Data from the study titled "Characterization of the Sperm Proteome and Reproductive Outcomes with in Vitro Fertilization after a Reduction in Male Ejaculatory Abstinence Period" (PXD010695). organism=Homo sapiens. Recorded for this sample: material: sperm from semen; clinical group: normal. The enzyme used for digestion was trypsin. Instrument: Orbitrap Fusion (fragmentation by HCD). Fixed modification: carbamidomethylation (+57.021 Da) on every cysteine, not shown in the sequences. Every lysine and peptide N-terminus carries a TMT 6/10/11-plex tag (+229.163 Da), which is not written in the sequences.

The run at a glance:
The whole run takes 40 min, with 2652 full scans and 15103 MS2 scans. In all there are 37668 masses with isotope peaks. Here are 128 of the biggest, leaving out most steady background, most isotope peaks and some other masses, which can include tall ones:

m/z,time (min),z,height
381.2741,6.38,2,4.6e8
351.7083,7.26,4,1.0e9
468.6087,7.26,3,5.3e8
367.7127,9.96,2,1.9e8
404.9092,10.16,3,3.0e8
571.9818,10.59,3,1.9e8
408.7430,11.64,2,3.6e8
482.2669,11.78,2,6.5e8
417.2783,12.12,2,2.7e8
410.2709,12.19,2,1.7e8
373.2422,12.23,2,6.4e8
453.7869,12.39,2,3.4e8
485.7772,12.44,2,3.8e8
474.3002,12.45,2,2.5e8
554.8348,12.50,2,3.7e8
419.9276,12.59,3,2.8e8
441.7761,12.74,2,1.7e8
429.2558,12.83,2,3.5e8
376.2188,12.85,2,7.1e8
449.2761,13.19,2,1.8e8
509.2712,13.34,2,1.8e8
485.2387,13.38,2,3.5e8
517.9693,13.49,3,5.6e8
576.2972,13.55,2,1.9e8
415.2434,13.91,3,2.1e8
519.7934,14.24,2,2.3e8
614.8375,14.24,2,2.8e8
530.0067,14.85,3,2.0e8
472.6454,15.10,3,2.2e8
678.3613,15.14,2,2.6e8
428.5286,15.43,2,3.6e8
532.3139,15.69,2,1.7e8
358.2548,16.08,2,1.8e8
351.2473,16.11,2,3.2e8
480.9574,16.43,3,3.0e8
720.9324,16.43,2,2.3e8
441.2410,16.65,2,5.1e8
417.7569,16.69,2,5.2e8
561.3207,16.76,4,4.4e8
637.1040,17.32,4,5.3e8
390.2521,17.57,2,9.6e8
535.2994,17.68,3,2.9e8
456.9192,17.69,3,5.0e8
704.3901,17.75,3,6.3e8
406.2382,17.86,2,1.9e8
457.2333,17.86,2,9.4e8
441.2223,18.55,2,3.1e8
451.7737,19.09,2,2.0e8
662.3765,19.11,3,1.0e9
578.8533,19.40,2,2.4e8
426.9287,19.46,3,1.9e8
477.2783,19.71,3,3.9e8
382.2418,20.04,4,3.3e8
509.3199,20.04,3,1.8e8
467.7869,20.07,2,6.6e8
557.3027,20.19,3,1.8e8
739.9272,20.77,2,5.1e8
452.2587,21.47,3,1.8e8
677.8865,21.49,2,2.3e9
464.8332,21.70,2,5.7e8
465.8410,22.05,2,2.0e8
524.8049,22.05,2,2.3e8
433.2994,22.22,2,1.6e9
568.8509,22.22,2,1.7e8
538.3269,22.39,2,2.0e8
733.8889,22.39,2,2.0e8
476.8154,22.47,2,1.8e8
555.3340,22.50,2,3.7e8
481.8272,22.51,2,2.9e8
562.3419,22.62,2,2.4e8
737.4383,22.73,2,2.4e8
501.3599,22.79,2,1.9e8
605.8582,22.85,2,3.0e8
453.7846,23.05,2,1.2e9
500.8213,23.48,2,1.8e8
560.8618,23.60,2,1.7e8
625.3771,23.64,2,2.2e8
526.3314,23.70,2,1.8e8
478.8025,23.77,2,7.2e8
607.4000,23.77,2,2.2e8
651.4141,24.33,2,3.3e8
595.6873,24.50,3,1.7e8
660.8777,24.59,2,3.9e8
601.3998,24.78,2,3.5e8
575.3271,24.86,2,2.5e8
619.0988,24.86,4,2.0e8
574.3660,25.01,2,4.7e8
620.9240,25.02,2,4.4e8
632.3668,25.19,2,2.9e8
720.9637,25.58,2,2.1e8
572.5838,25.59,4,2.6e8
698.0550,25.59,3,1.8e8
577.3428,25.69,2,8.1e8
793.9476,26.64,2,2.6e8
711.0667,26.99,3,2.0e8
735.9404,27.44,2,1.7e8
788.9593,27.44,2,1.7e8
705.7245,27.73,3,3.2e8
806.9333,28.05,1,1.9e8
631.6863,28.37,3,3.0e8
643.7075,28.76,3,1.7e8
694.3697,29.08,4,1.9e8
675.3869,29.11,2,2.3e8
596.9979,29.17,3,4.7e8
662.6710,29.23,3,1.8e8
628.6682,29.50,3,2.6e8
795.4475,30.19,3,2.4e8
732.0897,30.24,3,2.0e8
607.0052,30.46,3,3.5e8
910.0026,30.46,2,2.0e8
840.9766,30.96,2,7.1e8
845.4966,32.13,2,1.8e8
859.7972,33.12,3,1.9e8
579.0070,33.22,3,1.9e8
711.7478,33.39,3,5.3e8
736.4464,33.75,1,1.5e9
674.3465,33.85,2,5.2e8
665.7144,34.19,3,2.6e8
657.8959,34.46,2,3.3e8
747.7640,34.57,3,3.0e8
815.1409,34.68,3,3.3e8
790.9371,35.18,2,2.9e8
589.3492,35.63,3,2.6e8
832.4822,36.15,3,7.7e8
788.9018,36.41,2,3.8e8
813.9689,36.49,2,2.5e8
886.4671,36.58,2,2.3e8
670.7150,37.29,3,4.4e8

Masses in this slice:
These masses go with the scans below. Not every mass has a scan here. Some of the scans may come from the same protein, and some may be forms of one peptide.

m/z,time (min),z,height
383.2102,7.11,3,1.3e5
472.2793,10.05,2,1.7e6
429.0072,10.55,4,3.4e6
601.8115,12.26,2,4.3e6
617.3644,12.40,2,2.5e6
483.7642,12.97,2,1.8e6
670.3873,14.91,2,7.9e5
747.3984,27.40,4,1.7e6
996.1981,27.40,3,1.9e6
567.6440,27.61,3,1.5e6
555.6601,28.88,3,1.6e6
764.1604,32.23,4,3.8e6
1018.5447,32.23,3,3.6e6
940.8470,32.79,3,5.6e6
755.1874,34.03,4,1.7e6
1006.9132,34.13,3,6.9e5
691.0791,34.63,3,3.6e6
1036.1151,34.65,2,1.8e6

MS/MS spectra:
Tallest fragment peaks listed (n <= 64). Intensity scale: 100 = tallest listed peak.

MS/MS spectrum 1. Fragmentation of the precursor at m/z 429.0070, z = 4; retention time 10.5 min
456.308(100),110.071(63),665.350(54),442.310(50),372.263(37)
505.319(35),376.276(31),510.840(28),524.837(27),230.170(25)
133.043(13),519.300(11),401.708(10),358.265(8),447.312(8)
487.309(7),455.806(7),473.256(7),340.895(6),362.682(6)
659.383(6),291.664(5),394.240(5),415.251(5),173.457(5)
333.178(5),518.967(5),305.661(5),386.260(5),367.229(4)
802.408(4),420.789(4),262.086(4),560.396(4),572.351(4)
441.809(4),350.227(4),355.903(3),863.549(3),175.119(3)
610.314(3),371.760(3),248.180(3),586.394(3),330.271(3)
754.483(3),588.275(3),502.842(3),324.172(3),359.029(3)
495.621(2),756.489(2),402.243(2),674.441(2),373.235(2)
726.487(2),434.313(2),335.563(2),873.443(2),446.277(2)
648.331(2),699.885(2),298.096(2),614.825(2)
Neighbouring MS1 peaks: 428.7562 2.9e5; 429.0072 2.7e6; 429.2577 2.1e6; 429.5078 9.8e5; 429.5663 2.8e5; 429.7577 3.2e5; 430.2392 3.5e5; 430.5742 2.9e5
Assignments:
376.28: y1
505.32: y2
665.35: y3
333.18: y3++
802.41: y4
401.71: y4++
873.44: y5
324.17: y6+++
386.26: b2
372.26: b3++
420.79: b4++
456.31: b5++
524.84: b6++
350.23: b6+++
487.31: y2-H2O
726.49: b3-NH3
358.27: a2
298.10: internal-HC
110.07: Imm-H
133.04: Imm-C(cam)
230.17: tag ion
Putative IDs: {"GVKPAHCEK": "almost certain"}

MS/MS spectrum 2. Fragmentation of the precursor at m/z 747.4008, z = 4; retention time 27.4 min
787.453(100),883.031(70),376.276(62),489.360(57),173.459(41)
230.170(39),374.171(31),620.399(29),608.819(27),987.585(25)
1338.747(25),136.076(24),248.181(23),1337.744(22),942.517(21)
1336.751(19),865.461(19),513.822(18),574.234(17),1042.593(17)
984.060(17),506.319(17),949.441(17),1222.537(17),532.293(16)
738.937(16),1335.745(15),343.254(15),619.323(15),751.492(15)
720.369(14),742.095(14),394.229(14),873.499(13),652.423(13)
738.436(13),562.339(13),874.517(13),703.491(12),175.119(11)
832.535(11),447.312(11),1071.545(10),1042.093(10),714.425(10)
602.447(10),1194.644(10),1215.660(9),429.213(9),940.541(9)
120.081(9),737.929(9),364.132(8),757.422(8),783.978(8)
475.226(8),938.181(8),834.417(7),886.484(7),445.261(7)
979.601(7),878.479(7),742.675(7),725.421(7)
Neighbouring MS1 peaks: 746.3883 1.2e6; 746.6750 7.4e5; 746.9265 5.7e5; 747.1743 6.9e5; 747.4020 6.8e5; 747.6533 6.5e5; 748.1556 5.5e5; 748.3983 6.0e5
Assignments:
376.28: y1
489.36: y2
602.45: y3
703.49: y4
832.54: y5
979.60: y6
783.98: y9++
883.03: y11++
940.54: y12++
984.06: y13++
445.26: b3
532.29: b4
619.32: b5
720.37: b6
834.42: b7
949.44: b8
1222.54: b11
874.52: y11-NH3++
120.08: Imm-F
230.17: tag ion
Putative IDs: {"GASSSTNDASDPTTKEFETLIK": "almost certain"}

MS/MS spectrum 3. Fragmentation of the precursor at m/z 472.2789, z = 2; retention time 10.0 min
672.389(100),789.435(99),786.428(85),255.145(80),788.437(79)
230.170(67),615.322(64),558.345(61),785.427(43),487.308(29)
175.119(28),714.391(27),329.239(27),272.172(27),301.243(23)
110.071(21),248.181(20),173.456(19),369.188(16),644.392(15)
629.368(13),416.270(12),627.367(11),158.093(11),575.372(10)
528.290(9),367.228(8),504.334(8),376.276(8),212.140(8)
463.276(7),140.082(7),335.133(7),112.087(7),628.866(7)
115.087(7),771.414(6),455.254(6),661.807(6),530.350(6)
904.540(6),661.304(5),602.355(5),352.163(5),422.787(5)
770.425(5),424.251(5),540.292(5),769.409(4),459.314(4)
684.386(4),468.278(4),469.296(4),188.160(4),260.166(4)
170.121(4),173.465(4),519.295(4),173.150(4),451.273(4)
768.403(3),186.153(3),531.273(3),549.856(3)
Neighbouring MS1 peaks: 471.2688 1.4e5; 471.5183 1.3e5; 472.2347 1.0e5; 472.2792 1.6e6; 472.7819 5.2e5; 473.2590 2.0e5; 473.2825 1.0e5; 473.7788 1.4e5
Assignments:
175.12: y1
272.17: y2
487.31: b3
558.35: b4
672.39: b6
158.09: y1-NH3
255.15: y2-NH3
369.19: y4-NH3
469.30: b3-H2O
459.31: a3
530.35: a4
644.39: a6
463.28: prec-H2O++
112.09: Imm-R-NH3
230.17: tag ion
Putative IDs: {"SLGAGGPR": "almost certain"}

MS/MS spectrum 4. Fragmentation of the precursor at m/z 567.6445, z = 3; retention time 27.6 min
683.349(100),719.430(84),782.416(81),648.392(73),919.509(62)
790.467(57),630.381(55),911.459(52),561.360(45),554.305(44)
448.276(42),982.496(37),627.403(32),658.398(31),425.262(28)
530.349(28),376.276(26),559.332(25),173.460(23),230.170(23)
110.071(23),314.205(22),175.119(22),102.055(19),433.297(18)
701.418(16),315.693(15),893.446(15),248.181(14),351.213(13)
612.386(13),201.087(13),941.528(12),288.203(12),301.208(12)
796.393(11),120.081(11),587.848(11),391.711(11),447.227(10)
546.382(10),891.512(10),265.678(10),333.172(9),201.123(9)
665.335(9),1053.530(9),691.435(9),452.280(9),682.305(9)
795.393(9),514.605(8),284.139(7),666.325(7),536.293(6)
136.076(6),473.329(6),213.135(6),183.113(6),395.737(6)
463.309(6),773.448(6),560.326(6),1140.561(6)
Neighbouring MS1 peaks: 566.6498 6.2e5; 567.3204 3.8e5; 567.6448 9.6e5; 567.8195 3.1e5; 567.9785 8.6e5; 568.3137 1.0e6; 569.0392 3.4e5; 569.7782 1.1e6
Assignments:
175.12: y1
288.20: y2
425.26: y3
213.14: y3++
554.31: y4
683.35: y5
782.42: y6
391.71: y6++
911.46: y7
982.50: y8
1053.53: y9
1140.56: y10
301.21: b1
448.28: b2
561.36: b3
648.39: b4
719.43: b5
790.47: b6
919.51: b7
536.29: y4-H2O
665.34: y5-H2O
666.33: y5-NH3
333.17: y5-H2O++
893.45: y7-H2O
447.23: y7-H2O++
630.38: b4-H2O
701.42: b5-H2O
691.44: a5
891.51: a7
183.11: internal-LS-H2O
201.09: internal-AE
201.12: internal-LS
102.06: Imm-E
110.07: Imm-H
120.08: Imm-F
230.17: tag ion
Putative IDs: {"AFLSAAEVEEHLR": "almost certain"}

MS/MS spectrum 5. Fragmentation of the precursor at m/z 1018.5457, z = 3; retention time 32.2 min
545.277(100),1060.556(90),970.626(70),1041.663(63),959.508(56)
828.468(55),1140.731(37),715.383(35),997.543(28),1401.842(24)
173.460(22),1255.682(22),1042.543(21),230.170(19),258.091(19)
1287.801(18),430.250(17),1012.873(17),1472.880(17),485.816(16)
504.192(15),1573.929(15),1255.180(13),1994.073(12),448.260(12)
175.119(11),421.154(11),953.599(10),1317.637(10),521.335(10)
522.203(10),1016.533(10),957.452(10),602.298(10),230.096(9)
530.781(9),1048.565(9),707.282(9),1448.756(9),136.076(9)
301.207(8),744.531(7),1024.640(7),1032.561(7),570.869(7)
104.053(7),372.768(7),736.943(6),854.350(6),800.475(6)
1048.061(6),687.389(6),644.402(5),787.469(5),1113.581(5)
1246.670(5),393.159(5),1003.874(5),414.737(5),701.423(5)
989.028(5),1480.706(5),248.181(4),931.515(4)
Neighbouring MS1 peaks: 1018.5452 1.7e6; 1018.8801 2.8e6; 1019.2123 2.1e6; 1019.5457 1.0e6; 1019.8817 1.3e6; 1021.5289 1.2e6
Assignments:
175.12: y1
744.53: y4
372.77: y4++
970.63: y6
485.82: y6++
1041.66: y7
521.34: y7++
1140.73: y8
570.87: y8++
1287.80: y9
644.40: y9++
1401.84: y10
701.42: y10++
1472.88: y11
736.94: y11++
1573.93: y12
787.47: y12++
1994.07: y15
997.54: y15++
1048.06: y16++
1113.58: y17++
1255.18: y20++
301.21: b1
430.25: b2
545.28: b3
602.30: b4
715.38: b5
828.47: b6
959.51: b7
1060.56: b8
1317.64: b10
1480.71: b11
953.60: y6-NH3
1024.64: y7-NH3
989.03: y15-NH3++
1246.67: y20-NH3++
1042.54: b8-H2O
687.39: a5
800.48: a6
931.52: a7
1032.56: a8
1012.87: prec-NH3+++
230.10: internal-PC-CO
258.09: internal-PC
421.15: internal-PCY
522.20: internal-TPCY
707.28: internal-PCYTAN
104.05: Imm-M
136.08: Imm-Y
230.17: tag ion
1048.57: y16++ 13C
1255.68: y20++ 13C
Putative IDs: {"AEN[+0.9840]GLLMTPCYTANFVAPEVLKR": "almost certain"}

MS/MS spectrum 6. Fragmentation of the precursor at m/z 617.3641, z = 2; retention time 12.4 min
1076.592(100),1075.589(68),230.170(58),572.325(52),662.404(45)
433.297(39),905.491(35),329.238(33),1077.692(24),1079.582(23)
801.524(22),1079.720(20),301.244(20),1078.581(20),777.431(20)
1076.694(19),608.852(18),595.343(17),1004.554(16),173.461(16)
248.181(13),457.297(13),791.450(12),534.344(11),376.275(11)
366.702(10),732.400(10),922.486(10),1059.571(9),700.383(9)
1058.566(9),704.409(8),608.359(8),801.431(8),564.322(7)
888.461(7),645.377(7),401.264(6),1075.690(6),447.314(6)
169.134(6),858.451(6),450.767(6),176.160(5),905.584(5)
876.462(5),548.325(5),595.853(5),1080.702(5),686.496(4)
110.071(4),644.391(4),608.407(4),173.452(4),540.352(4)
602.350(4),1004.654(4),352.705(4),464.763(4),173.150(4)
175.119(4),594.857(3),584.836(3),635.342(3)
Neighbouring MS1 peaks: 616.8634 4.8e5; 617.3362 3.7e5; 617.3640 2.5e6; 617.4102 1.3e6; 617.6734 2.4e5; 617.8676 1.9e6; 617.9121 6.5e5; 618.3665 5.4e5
Assignments:
376.28: y1
433.30: y2
534.34: y3
662.40: y4
777.43: y5
905.49: y6
329.24: b1
457.30: b2
572.33: b3
700.38: b4
801.43: b5
858.45: b6
644.39: y4-H2O
645.38: y4-NH3
888.46: y6-NH3
301.24: a1
608.36: prec-H2O++
608.85: prec-NH3++
230.17: tag ion
Putative IDs: {"VQDQTGK": "almost certain"}

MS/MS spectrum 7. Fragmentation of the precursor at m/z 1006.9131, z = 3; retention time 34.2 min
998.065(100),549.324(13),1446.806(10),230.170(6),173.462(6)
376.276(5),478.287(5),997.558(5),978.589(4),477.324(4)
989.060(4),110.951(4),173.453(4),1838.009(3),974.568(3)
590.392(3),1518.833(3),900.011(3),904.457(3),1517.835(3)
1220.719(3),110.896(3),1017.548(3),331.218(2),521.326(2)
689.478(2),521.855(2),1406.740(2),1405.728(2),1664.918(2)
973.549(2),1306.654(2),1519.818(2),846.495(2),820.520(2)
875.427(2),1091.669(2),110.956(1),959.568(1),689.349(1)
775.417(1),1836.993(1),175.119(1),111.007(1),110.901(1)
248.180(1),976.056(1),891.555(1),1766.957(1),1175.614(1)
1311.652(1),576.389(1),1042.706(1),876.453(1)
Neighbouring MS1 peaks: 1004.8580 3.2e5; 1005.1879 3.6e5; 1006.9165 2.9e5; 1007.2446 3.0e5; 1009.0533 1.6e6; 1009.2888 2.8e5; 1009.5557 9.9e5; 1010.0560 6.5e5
Assignments:
376.28: y1
846.50: y5
959.57: y6
1042.71: b5
521.86: b5++
590.39: b6++
900.01: b11++
973.55: b12++
230.17: tag ion
Putative IDs: {"KTQLLHVFEEDFILNNLEK isolated at M+1": "highly likely"}

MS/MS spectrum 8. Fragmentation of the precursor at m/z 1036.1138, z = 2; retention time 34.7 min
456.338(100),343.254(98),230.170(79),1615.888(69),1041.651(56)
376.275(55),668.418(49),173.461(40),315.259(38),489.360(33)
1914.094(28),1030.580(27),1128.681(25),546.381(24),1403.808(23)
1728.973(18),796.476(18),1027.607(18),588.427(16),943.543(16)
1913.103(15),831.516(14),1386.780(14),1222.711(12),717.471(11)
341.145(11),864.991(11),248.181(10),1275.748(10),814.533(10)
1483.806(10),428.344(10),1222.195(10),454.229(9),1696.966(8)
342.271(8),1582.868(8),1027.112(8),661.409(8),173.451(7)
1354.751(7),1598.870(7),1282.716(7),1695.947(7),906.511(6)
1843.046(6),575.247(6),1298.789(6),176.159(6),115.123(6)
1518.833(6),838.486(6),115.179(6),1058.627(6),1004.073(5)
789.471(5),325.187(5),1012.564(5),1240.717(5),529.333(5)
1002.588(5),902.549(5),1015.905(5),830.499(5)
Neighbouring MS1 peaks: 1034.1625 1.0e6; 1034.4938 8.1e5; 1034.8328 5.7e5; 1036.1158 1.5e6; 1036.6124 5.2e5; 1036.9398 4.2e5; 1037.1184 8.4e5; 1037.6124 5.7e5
Assignments:
376.28: y1
489.36: y2
588.43: y3
717.47: y4
831.52: y5
1041.65: y7
1128.68: y8
1275.75: y9
1403.81: y10
1518.83: y11
1615.89: y12
1728.97: y13
864.99: y13++
343.25: b1
456.34: b2
668.42: b4
796.48: b5
943.54: b6
1030.58: b7
1240.72: b9
1354.75: b10
1483.81: b11
1582.87: b12
1695.95: b13
1386.78: y10-NH3
1598.87: y12-NH3
1012.56: b7-H2O
1222.71: b9-H2O
315.26: a1
428.34: a2
1002.59: a7
1027.11: prec-H2O++
1027.61: prec-NH3++
325.19: internal-PLN
341.15: internal-PDQ
454.23: internal-LPDQ
575.25: internal-PDQFS
230.17: tag ion
Putative IDs: {"ILPDQFSPLNEVLK": "almost certain"}

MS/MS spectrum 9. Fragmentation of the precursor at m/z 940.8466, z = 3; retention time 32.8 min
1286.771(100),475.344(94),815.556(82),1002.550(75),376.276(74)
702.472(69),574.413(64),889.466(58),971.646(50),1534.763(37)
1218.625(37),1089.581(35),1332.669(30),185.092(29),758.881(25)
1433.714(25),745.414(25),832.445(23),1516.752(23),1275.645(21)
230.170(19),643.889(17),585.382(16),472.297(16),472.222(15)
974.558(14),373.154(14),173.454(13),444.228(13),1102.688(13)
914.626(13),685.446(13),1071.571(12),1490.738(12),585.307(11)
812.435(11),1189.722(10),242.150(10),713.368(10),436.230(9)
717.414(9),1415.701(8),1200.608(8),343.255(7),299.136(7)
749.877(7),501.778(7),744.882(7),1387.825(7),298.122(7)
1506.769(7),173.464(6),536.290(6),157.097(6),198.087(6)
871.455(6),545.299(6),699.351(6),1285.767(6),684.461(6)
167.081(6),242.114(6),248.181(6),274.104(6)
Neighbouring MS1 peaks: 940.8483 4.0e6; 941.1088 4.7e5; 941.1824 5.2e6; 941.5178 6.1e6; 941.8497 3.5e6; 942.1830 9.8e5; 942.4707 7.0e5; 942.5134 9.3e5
Assignments:
376.28: y1
475.34: y2
574.41: y3
702.47: y4
815.56: y5
914.63: y6
971.65: y7
1102.69: y8
1189.72: y9
1286.77: y10
643.89: y10++
1387.83: y11
343.26: b1
472.30: b2
585.38: b3
745.41: b4
832.45: b5
889.47: b6
1002.55: b7
1089.58: b8
1218.63: b9
1275.65: b10
1332.67: b11
1433.71: b12
1534.76: b13
684.46: y4-H2O
685.45: y4-NH3
871.46: b6-H2O
1071.57: b8-H2O
1200.61: b9-H2O
1415.70: b12-H2O
1516.75: b13-H2O
717.41: a4
974.56: a7
1506.77: a13
157.10: internal-GV
167.08: internal-PS-H2O
185.09: internal-PS
242.15: internal-LQ
274.10: internal-SEG
373.15: internal-PSMG
472.22: internal-PSMGV
585.31: internal-PSMGVL
230.17: tag ion
Putative IDs: {"IELCSGLSEGGTTPSMGVLQVVK": "almost certain"}

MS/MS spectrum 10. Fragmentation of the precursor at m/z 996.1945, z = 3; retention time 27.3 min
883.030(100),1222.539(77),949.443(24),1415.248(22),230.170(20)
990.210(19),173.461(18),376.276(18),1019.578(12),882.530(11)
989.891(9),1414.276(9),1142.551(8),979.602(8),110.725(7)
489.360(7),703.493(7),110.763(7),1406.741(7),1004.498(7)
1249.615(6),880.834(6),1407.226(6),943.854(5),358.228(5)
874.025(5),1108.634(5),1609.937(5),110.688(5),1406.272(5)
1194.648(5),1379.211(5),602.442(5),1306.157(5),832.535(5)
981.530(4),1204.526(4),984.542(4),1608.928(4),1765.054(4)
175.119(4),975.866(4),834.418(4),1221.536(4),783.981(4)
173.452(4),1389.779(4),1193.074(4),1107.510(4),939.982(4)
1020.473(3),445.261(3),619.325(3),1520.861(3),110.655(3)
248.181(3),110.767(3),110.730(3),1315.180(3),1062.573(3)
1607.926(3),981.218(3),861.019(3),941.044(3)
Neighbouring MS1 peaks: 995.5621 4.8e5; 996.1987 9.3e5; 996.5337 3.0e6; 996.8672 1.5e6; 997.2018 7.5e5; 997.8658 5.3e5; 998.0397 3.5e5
Same neutral mass as scan 2, in a different charge state and at about the same time. Shared peaks include scan 2's y1, y2, y3, y4, y5, y6, y9++ and y11++.
Assignments:
376.28: y1
489.36: y2
602.44: y3
703.49: y4
832.54: y5
979.60: y6
1108.63: y7
783.98: y9++
1765.05: y11
883.03: y11++
1019.58: y14++
1315.18: y20++
358.23: b2
445.26: b3
619.33: b5
834.42: b7
949.44: b8
1020.47: b9
1107.51: b10
1222.54: b11
939.98: b15++
1004.50: b16++
1142.55: b18++
1193.07: b19++
1249.62: b20++
1306.16: b21++
874.03: y11-H2O++
1204.53: b11-H2O
230.17: tag ion
Putative IDs: {"GASSSTNDASDPTTKEFETLIK": "highly likely"}

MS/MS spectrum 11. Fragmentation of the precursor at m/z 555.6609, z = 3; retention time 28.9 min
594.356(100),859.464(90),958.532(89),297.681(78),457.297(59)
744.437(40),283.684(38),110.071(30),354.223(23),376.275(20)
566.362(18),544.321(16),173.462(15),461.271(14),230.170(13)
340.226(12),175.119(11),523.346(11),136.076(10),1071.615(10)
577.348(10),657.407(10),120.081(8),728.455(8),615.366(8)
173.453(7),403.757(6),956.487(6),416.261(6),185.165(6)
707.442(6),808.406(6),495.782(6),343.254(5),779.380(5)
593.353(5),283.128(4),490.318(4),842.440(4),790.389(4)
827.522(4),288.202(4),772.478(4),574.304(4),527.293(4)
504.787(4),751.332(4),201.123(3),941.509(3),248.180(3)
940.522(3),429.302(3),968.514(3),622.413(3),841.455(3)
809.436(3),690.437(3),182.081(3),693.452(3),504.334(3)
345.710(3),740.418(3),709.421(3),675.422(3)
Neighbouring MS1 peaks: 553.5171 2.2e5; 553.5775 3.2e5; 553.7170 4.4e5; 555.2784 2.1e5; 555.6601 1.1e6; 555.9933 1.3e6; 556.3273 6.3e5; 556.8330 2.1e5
Assignments:
175.12: y1
288.20: y2
416.26: y3
544.32: y4
657.41: y5
744.44: y6
859.46: y7
958.53: y8
1071.62: y9
343.25: b1
457.30: b2
594.36: b3
297.68: b3++
707.44: b4
354.22: b4++
403.76: b5++
461.27: b6++
504.79: b7++
527.29: y4-NH3
841.46: y7-H2O
842.44: y7-NH3
940.52: y8-H2O
941.51: y8-NH3
345.71: b4-NH3++
495.78: b7-H2O++
429.30: a2
566.36: a3
201.12: internal-SL
110.07: Imm-H
230.17: tag ion
Putative IDs: {"LNHLVDSLQQLR": "almost certain"}

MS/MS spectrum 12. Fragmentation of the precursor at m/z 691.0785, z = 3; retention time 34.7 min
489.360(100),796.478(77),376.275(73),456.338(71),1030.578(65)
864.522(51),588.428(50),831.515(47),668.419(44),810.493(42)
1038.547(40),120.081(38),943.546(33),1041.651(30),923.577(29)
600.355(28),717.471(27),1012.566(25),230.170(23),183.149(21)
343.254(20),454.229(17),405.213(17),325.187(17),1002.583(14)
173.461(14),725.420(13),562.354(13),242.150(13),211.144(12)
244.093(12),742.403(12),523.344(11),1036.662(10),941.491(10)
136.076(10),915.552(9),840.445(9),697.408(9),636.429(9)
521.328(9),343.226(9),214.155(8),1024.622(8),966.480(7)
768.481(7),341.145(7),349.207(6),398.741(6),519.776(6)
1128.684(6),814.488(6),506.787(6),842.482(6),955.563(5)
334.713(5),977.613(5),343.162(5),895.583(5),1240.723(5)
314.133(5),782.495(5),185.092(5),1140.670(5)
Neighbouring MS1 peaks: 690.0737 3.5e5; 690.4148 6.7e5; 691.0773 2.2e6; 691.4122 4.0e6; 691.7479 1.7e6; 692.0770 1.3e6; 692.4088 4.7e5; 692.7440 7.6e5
Same neutral mass as scan 8, in a different charge state and at about the same time. The peaks in common include that scan's b9, y1, y2, y3, y4, y5, y7 and y8.
Assignments:
376.28: y1
489.36: y2
588.43: y3
717.47: y4
831.52: y5
1041.65: y7
521.33: y7++
1128.68: y8
343.25: b1
456.34: b2
668.42: b4
796.48: b5
943.55: b6
1030.58: b7
1240.72: b9
814.49: y5-NH3
1024.62: y7-NH3
1012.57: b7-H2O
768.48: a5
915.55: a6
1002.58: a7
183.15: internal-LP-CO
185.09: internal-SP
211.14: internal-LP
244.09: internal-DQ
325.19: internal-PLN
341.15: internal-PDQ
343.16: internal-NEV
454.23: internal-LPDQ
120.08: Imm-F
230.17: tag ion
Putative IDs: {"ILPDQFSPLNEVLK": "almost certain"}
Likely co-fragmented peptide: VGVDPLIIPTDYWK, 3+, precursor 692.07. Ions: y2 562.35, b4 600.36, b5 697.41, y3 725.42, b6 810.49, y4 840.45, b7 923.58, y5 941.49, b8 1036.66, y6 1038.55

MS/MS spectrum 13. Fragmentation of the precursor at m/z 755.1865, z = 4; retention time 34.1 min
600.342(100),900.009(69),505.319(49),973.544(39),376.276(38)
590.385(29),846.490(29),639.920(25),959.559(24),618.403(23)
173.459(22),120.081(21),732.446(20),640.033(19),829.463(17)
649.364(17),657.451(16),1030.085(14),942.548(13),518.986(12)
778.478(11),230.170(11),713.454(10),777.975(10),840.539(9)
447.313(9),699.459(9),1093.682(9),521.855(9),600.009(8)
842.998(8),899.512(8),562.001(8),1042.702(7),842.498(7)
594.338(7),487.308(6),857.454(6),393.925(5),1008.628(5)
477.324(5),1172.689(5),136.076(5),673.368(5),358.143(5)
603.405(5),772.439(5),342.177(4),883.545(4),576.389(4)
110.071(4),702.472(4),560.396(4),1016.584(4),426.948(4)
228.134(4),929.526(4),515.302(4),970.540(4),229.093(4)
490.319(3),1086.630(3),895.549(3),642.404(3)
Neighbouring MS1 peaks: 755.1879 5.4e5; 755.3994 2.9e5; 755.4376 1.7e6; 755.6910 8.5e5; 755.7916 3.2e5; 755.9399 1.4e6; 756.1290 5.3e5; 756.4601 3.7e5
Assignments:
376.28: y1
505.32: y2
618.40: y3
732.45: y4
846.49: y5
1042.70: b5
521.86: b5++
590.39: b6++
393.93: b6+++
639.92: b7++
426.95: b7+++
713.45: b8++
777.98: b9++
518.99: b9+++
842.50: b10++
562.00: b10+++
900.01: b11++
600.34: b11+++
973.54: b12++
649.36: b12+++
1030.09: b13++
1086.63: b14++
487.31: y2-H2O
829.46: y5-NH3
942.55: y6-NH3
228.13: internal-LN
229.09: internal-NN
342.18: internal-LNN
110.07: Imm-H
120.08: Imm-F
230.17: tag ion
778.48: b9++ 13C
843.00: b10++ 13C
Putative IDs: {"KTQLLHVFEEDFILNNLEK": "almost certain"}

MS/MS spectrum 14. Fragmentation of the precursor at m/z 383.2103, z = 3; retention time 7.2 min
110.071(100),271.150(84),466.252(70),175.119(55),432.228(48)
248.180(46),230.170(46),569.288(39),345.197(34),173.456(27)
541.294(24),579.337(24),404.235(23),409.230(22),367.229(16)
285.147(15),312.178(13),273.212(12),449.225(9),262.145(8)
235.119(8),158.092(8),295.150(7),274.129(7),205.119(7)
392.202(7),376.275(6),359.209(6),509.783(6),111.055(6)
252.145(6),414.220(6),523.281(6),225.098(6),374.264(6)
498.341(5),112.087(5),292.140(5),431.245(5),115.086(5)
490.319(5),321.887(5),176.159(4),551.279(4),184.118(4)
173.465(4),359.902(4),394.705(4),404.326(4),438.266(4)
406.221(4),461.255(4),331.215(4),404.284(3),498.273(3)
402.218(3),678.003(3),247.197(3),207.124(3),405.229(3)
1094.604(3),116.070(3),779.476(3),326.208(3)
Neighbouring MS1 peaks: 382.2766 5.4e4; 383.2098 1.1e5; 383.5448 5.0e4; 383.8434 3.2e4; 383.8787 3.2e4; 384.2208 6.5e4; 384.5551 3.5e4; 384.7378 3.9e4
Assignments:
175.12: y1
312.18: y2
409.23: y3
205.12: y3++
466.25: y4
579.34: y5
402.22: y7++
345.20: b1
432.23: b2
569.29: b3
285.15: b3++
158.09: y1-NH3
295.15: y2-NH3
392.20: y3-NH3
449.23: y4-NH3
414.22: b2-H2O
551.28: b3-H2O
404.24: a2
541.29: a3
207.12: internal-PH-CO
225.10: internal-SH
235.12: internal-PH
292.14: internal-GPH
110.07: Imm-H
112.09: Imm-R-NH3
230.17: tag ion
Putative IDs: {"DSHLGPHR": "almost certain"}

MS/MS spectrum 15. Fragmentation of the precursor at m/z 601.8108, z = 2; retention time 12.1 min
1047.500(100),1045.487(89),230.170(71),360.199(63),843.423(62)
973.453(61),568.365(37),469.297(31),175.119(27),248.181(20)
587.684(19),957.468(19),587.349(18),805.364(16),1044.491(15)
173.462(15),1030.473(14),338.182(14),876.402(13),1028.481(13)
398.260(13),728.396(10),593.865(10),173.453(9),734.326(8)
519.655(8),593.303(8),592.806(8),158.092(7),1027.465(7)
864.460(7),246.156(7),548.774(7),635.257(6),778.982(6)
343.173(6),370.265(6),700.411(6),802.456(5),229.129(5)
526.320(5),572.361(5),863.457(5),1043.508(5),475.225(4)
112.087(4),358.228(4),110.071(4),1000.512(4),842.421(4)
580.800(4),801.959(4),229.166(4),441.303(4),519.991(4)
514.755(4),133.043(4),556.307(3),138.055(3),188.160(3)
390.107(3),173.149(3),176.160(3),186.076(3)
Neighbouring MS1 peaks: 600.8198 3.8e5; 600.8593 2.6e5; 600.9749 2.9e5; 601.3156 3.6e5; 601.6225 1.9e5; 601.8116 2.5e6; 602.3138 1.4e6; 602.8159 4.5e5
Assignments:
175.12: y1
246.16: y2
360.20: y3
475.23: y4
635.26: y5
734.33: y6
805.36: y7
876.40: y8
398.26: b2
469.30: b3
568.37: b4
728.40: b5
843.42: b6
957.47: b7
158.09: y1-NH3
229.13: y2-NH3
343.17: y3-NH3
370.27: a2
441.30: a3
592.81: prec-H2O++
593.30: prec-NH3++
390.11: internal-CDN
112.09: Imm-R-NH3
133.04: Imm-C(cam)
230.17: tag ion
Putative IDs: {"PAAVCDNAR": "almost certain"}

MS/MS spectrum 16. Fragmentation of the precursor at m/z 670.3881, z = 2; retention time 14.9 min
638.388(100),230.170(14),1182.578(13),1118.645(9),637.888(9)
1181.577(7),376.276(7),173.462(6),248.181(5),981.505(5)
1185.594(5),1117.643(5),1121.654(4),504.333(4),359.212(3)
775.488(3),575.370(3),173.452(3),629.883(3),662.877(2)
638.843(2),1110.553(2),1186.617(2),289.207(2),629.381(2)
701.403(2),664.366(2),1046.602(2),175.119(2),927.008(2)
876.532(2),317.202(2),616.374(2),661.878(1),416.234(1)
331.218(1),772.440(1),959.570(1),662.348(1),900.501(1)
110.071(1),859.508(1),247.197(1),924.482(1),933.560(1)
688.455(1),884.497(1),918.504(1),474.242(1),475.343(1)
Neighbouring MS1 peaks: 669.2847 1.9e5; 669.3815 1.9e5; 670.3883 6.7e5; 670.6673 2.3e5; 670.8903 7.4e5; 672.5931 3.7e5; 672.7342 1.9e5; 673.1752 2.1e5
Assignments:
376.28: y1
504.33: y2
575.37: y3
688.46: y4
775.49: y5
876.53: y6
317.20: b1
859.51: y6-NH3
959.57: y7-CH4SO
701.40: b5-CH4SO
772.44: b6-CH4SO
900.50: b7-CH4SO
289.21: a1
638.39: prec-CH4SO++
661.88: prec-NH3++
230.17: tag ion
Putative IDs: {"SM[+15.9949]TSLAQK": "highly likely"}

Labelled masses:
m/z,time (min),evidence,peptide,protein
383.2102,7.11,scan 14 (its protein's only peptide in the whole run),DSHLGPHR,PSEN1 (rests on one peptide)
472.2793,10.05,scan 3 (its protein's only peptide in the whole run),SLGAGGPR,CCDC102A (rests on one peptide)
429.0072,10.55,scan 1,GVKPAHCEK,CRYM
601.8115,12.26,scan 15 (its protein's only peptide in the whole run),PAAVCDNAR,GARIN6 (rests on one peptide)
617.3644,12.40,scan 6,VQDQTGK,DMXL1
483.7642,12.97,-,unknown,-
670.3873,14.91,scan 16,SM[+15.9949]TSLAQK,DMXL1
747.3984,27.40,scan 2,GASSSTNDASDPTTKEFETLIK,CPD
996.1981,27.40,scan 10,GASSSTNDASDPTTKEFETLIK,CPD
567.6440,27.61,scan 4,AFLSAAEVEEHLR,CRYM
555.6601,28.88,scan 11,LNHLVDSLQQLR,NUP214
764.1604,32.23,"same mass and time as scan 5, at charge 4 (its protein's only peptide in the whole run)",AEN[+0.9840]GLLMTPCYTANFVAPEVLKR,RPS6KA1 (or a close relative) (rests on one peptide)
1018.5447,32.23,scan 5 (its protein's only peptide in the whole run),AEN[+0.9840]GLLMTPCYTANFVAPEVLKR,RPS6KA1 (or a close relative) (rests on one peptide)
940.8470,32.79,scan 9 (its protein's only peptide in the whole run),IELCSGLSEGGTTPSMGVLQVVK,CUTC (rests on one peptide)
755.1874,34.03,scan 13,KTQLLHVFEEDFILNNLEK,DMXL1
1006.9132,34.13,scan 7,KTQLLHVFEEDFILNNLEK isolated at M+1,DMXL1
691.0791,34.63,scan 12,ILPDQFSPLNEVLK,DMXL1
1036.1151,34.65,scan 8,ILPDQFSPLNEVLK,DMXL1

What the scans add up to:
- Scans 1 and 4: 2 peptides of Ketimine reductase mu-crystallin (CRYM, Q14894). These scans cover residues 6-18 and 278-286 of its 314 residues.
- Scans 6, 7, 8, 12, 13 and 16: 4 peptides of DmX-like protein 1 (DMXL1, Q9Y485). These scans cover residues 826-844, 1172-1178, 1285-1292 and 3007-3020 of its 3027 residues.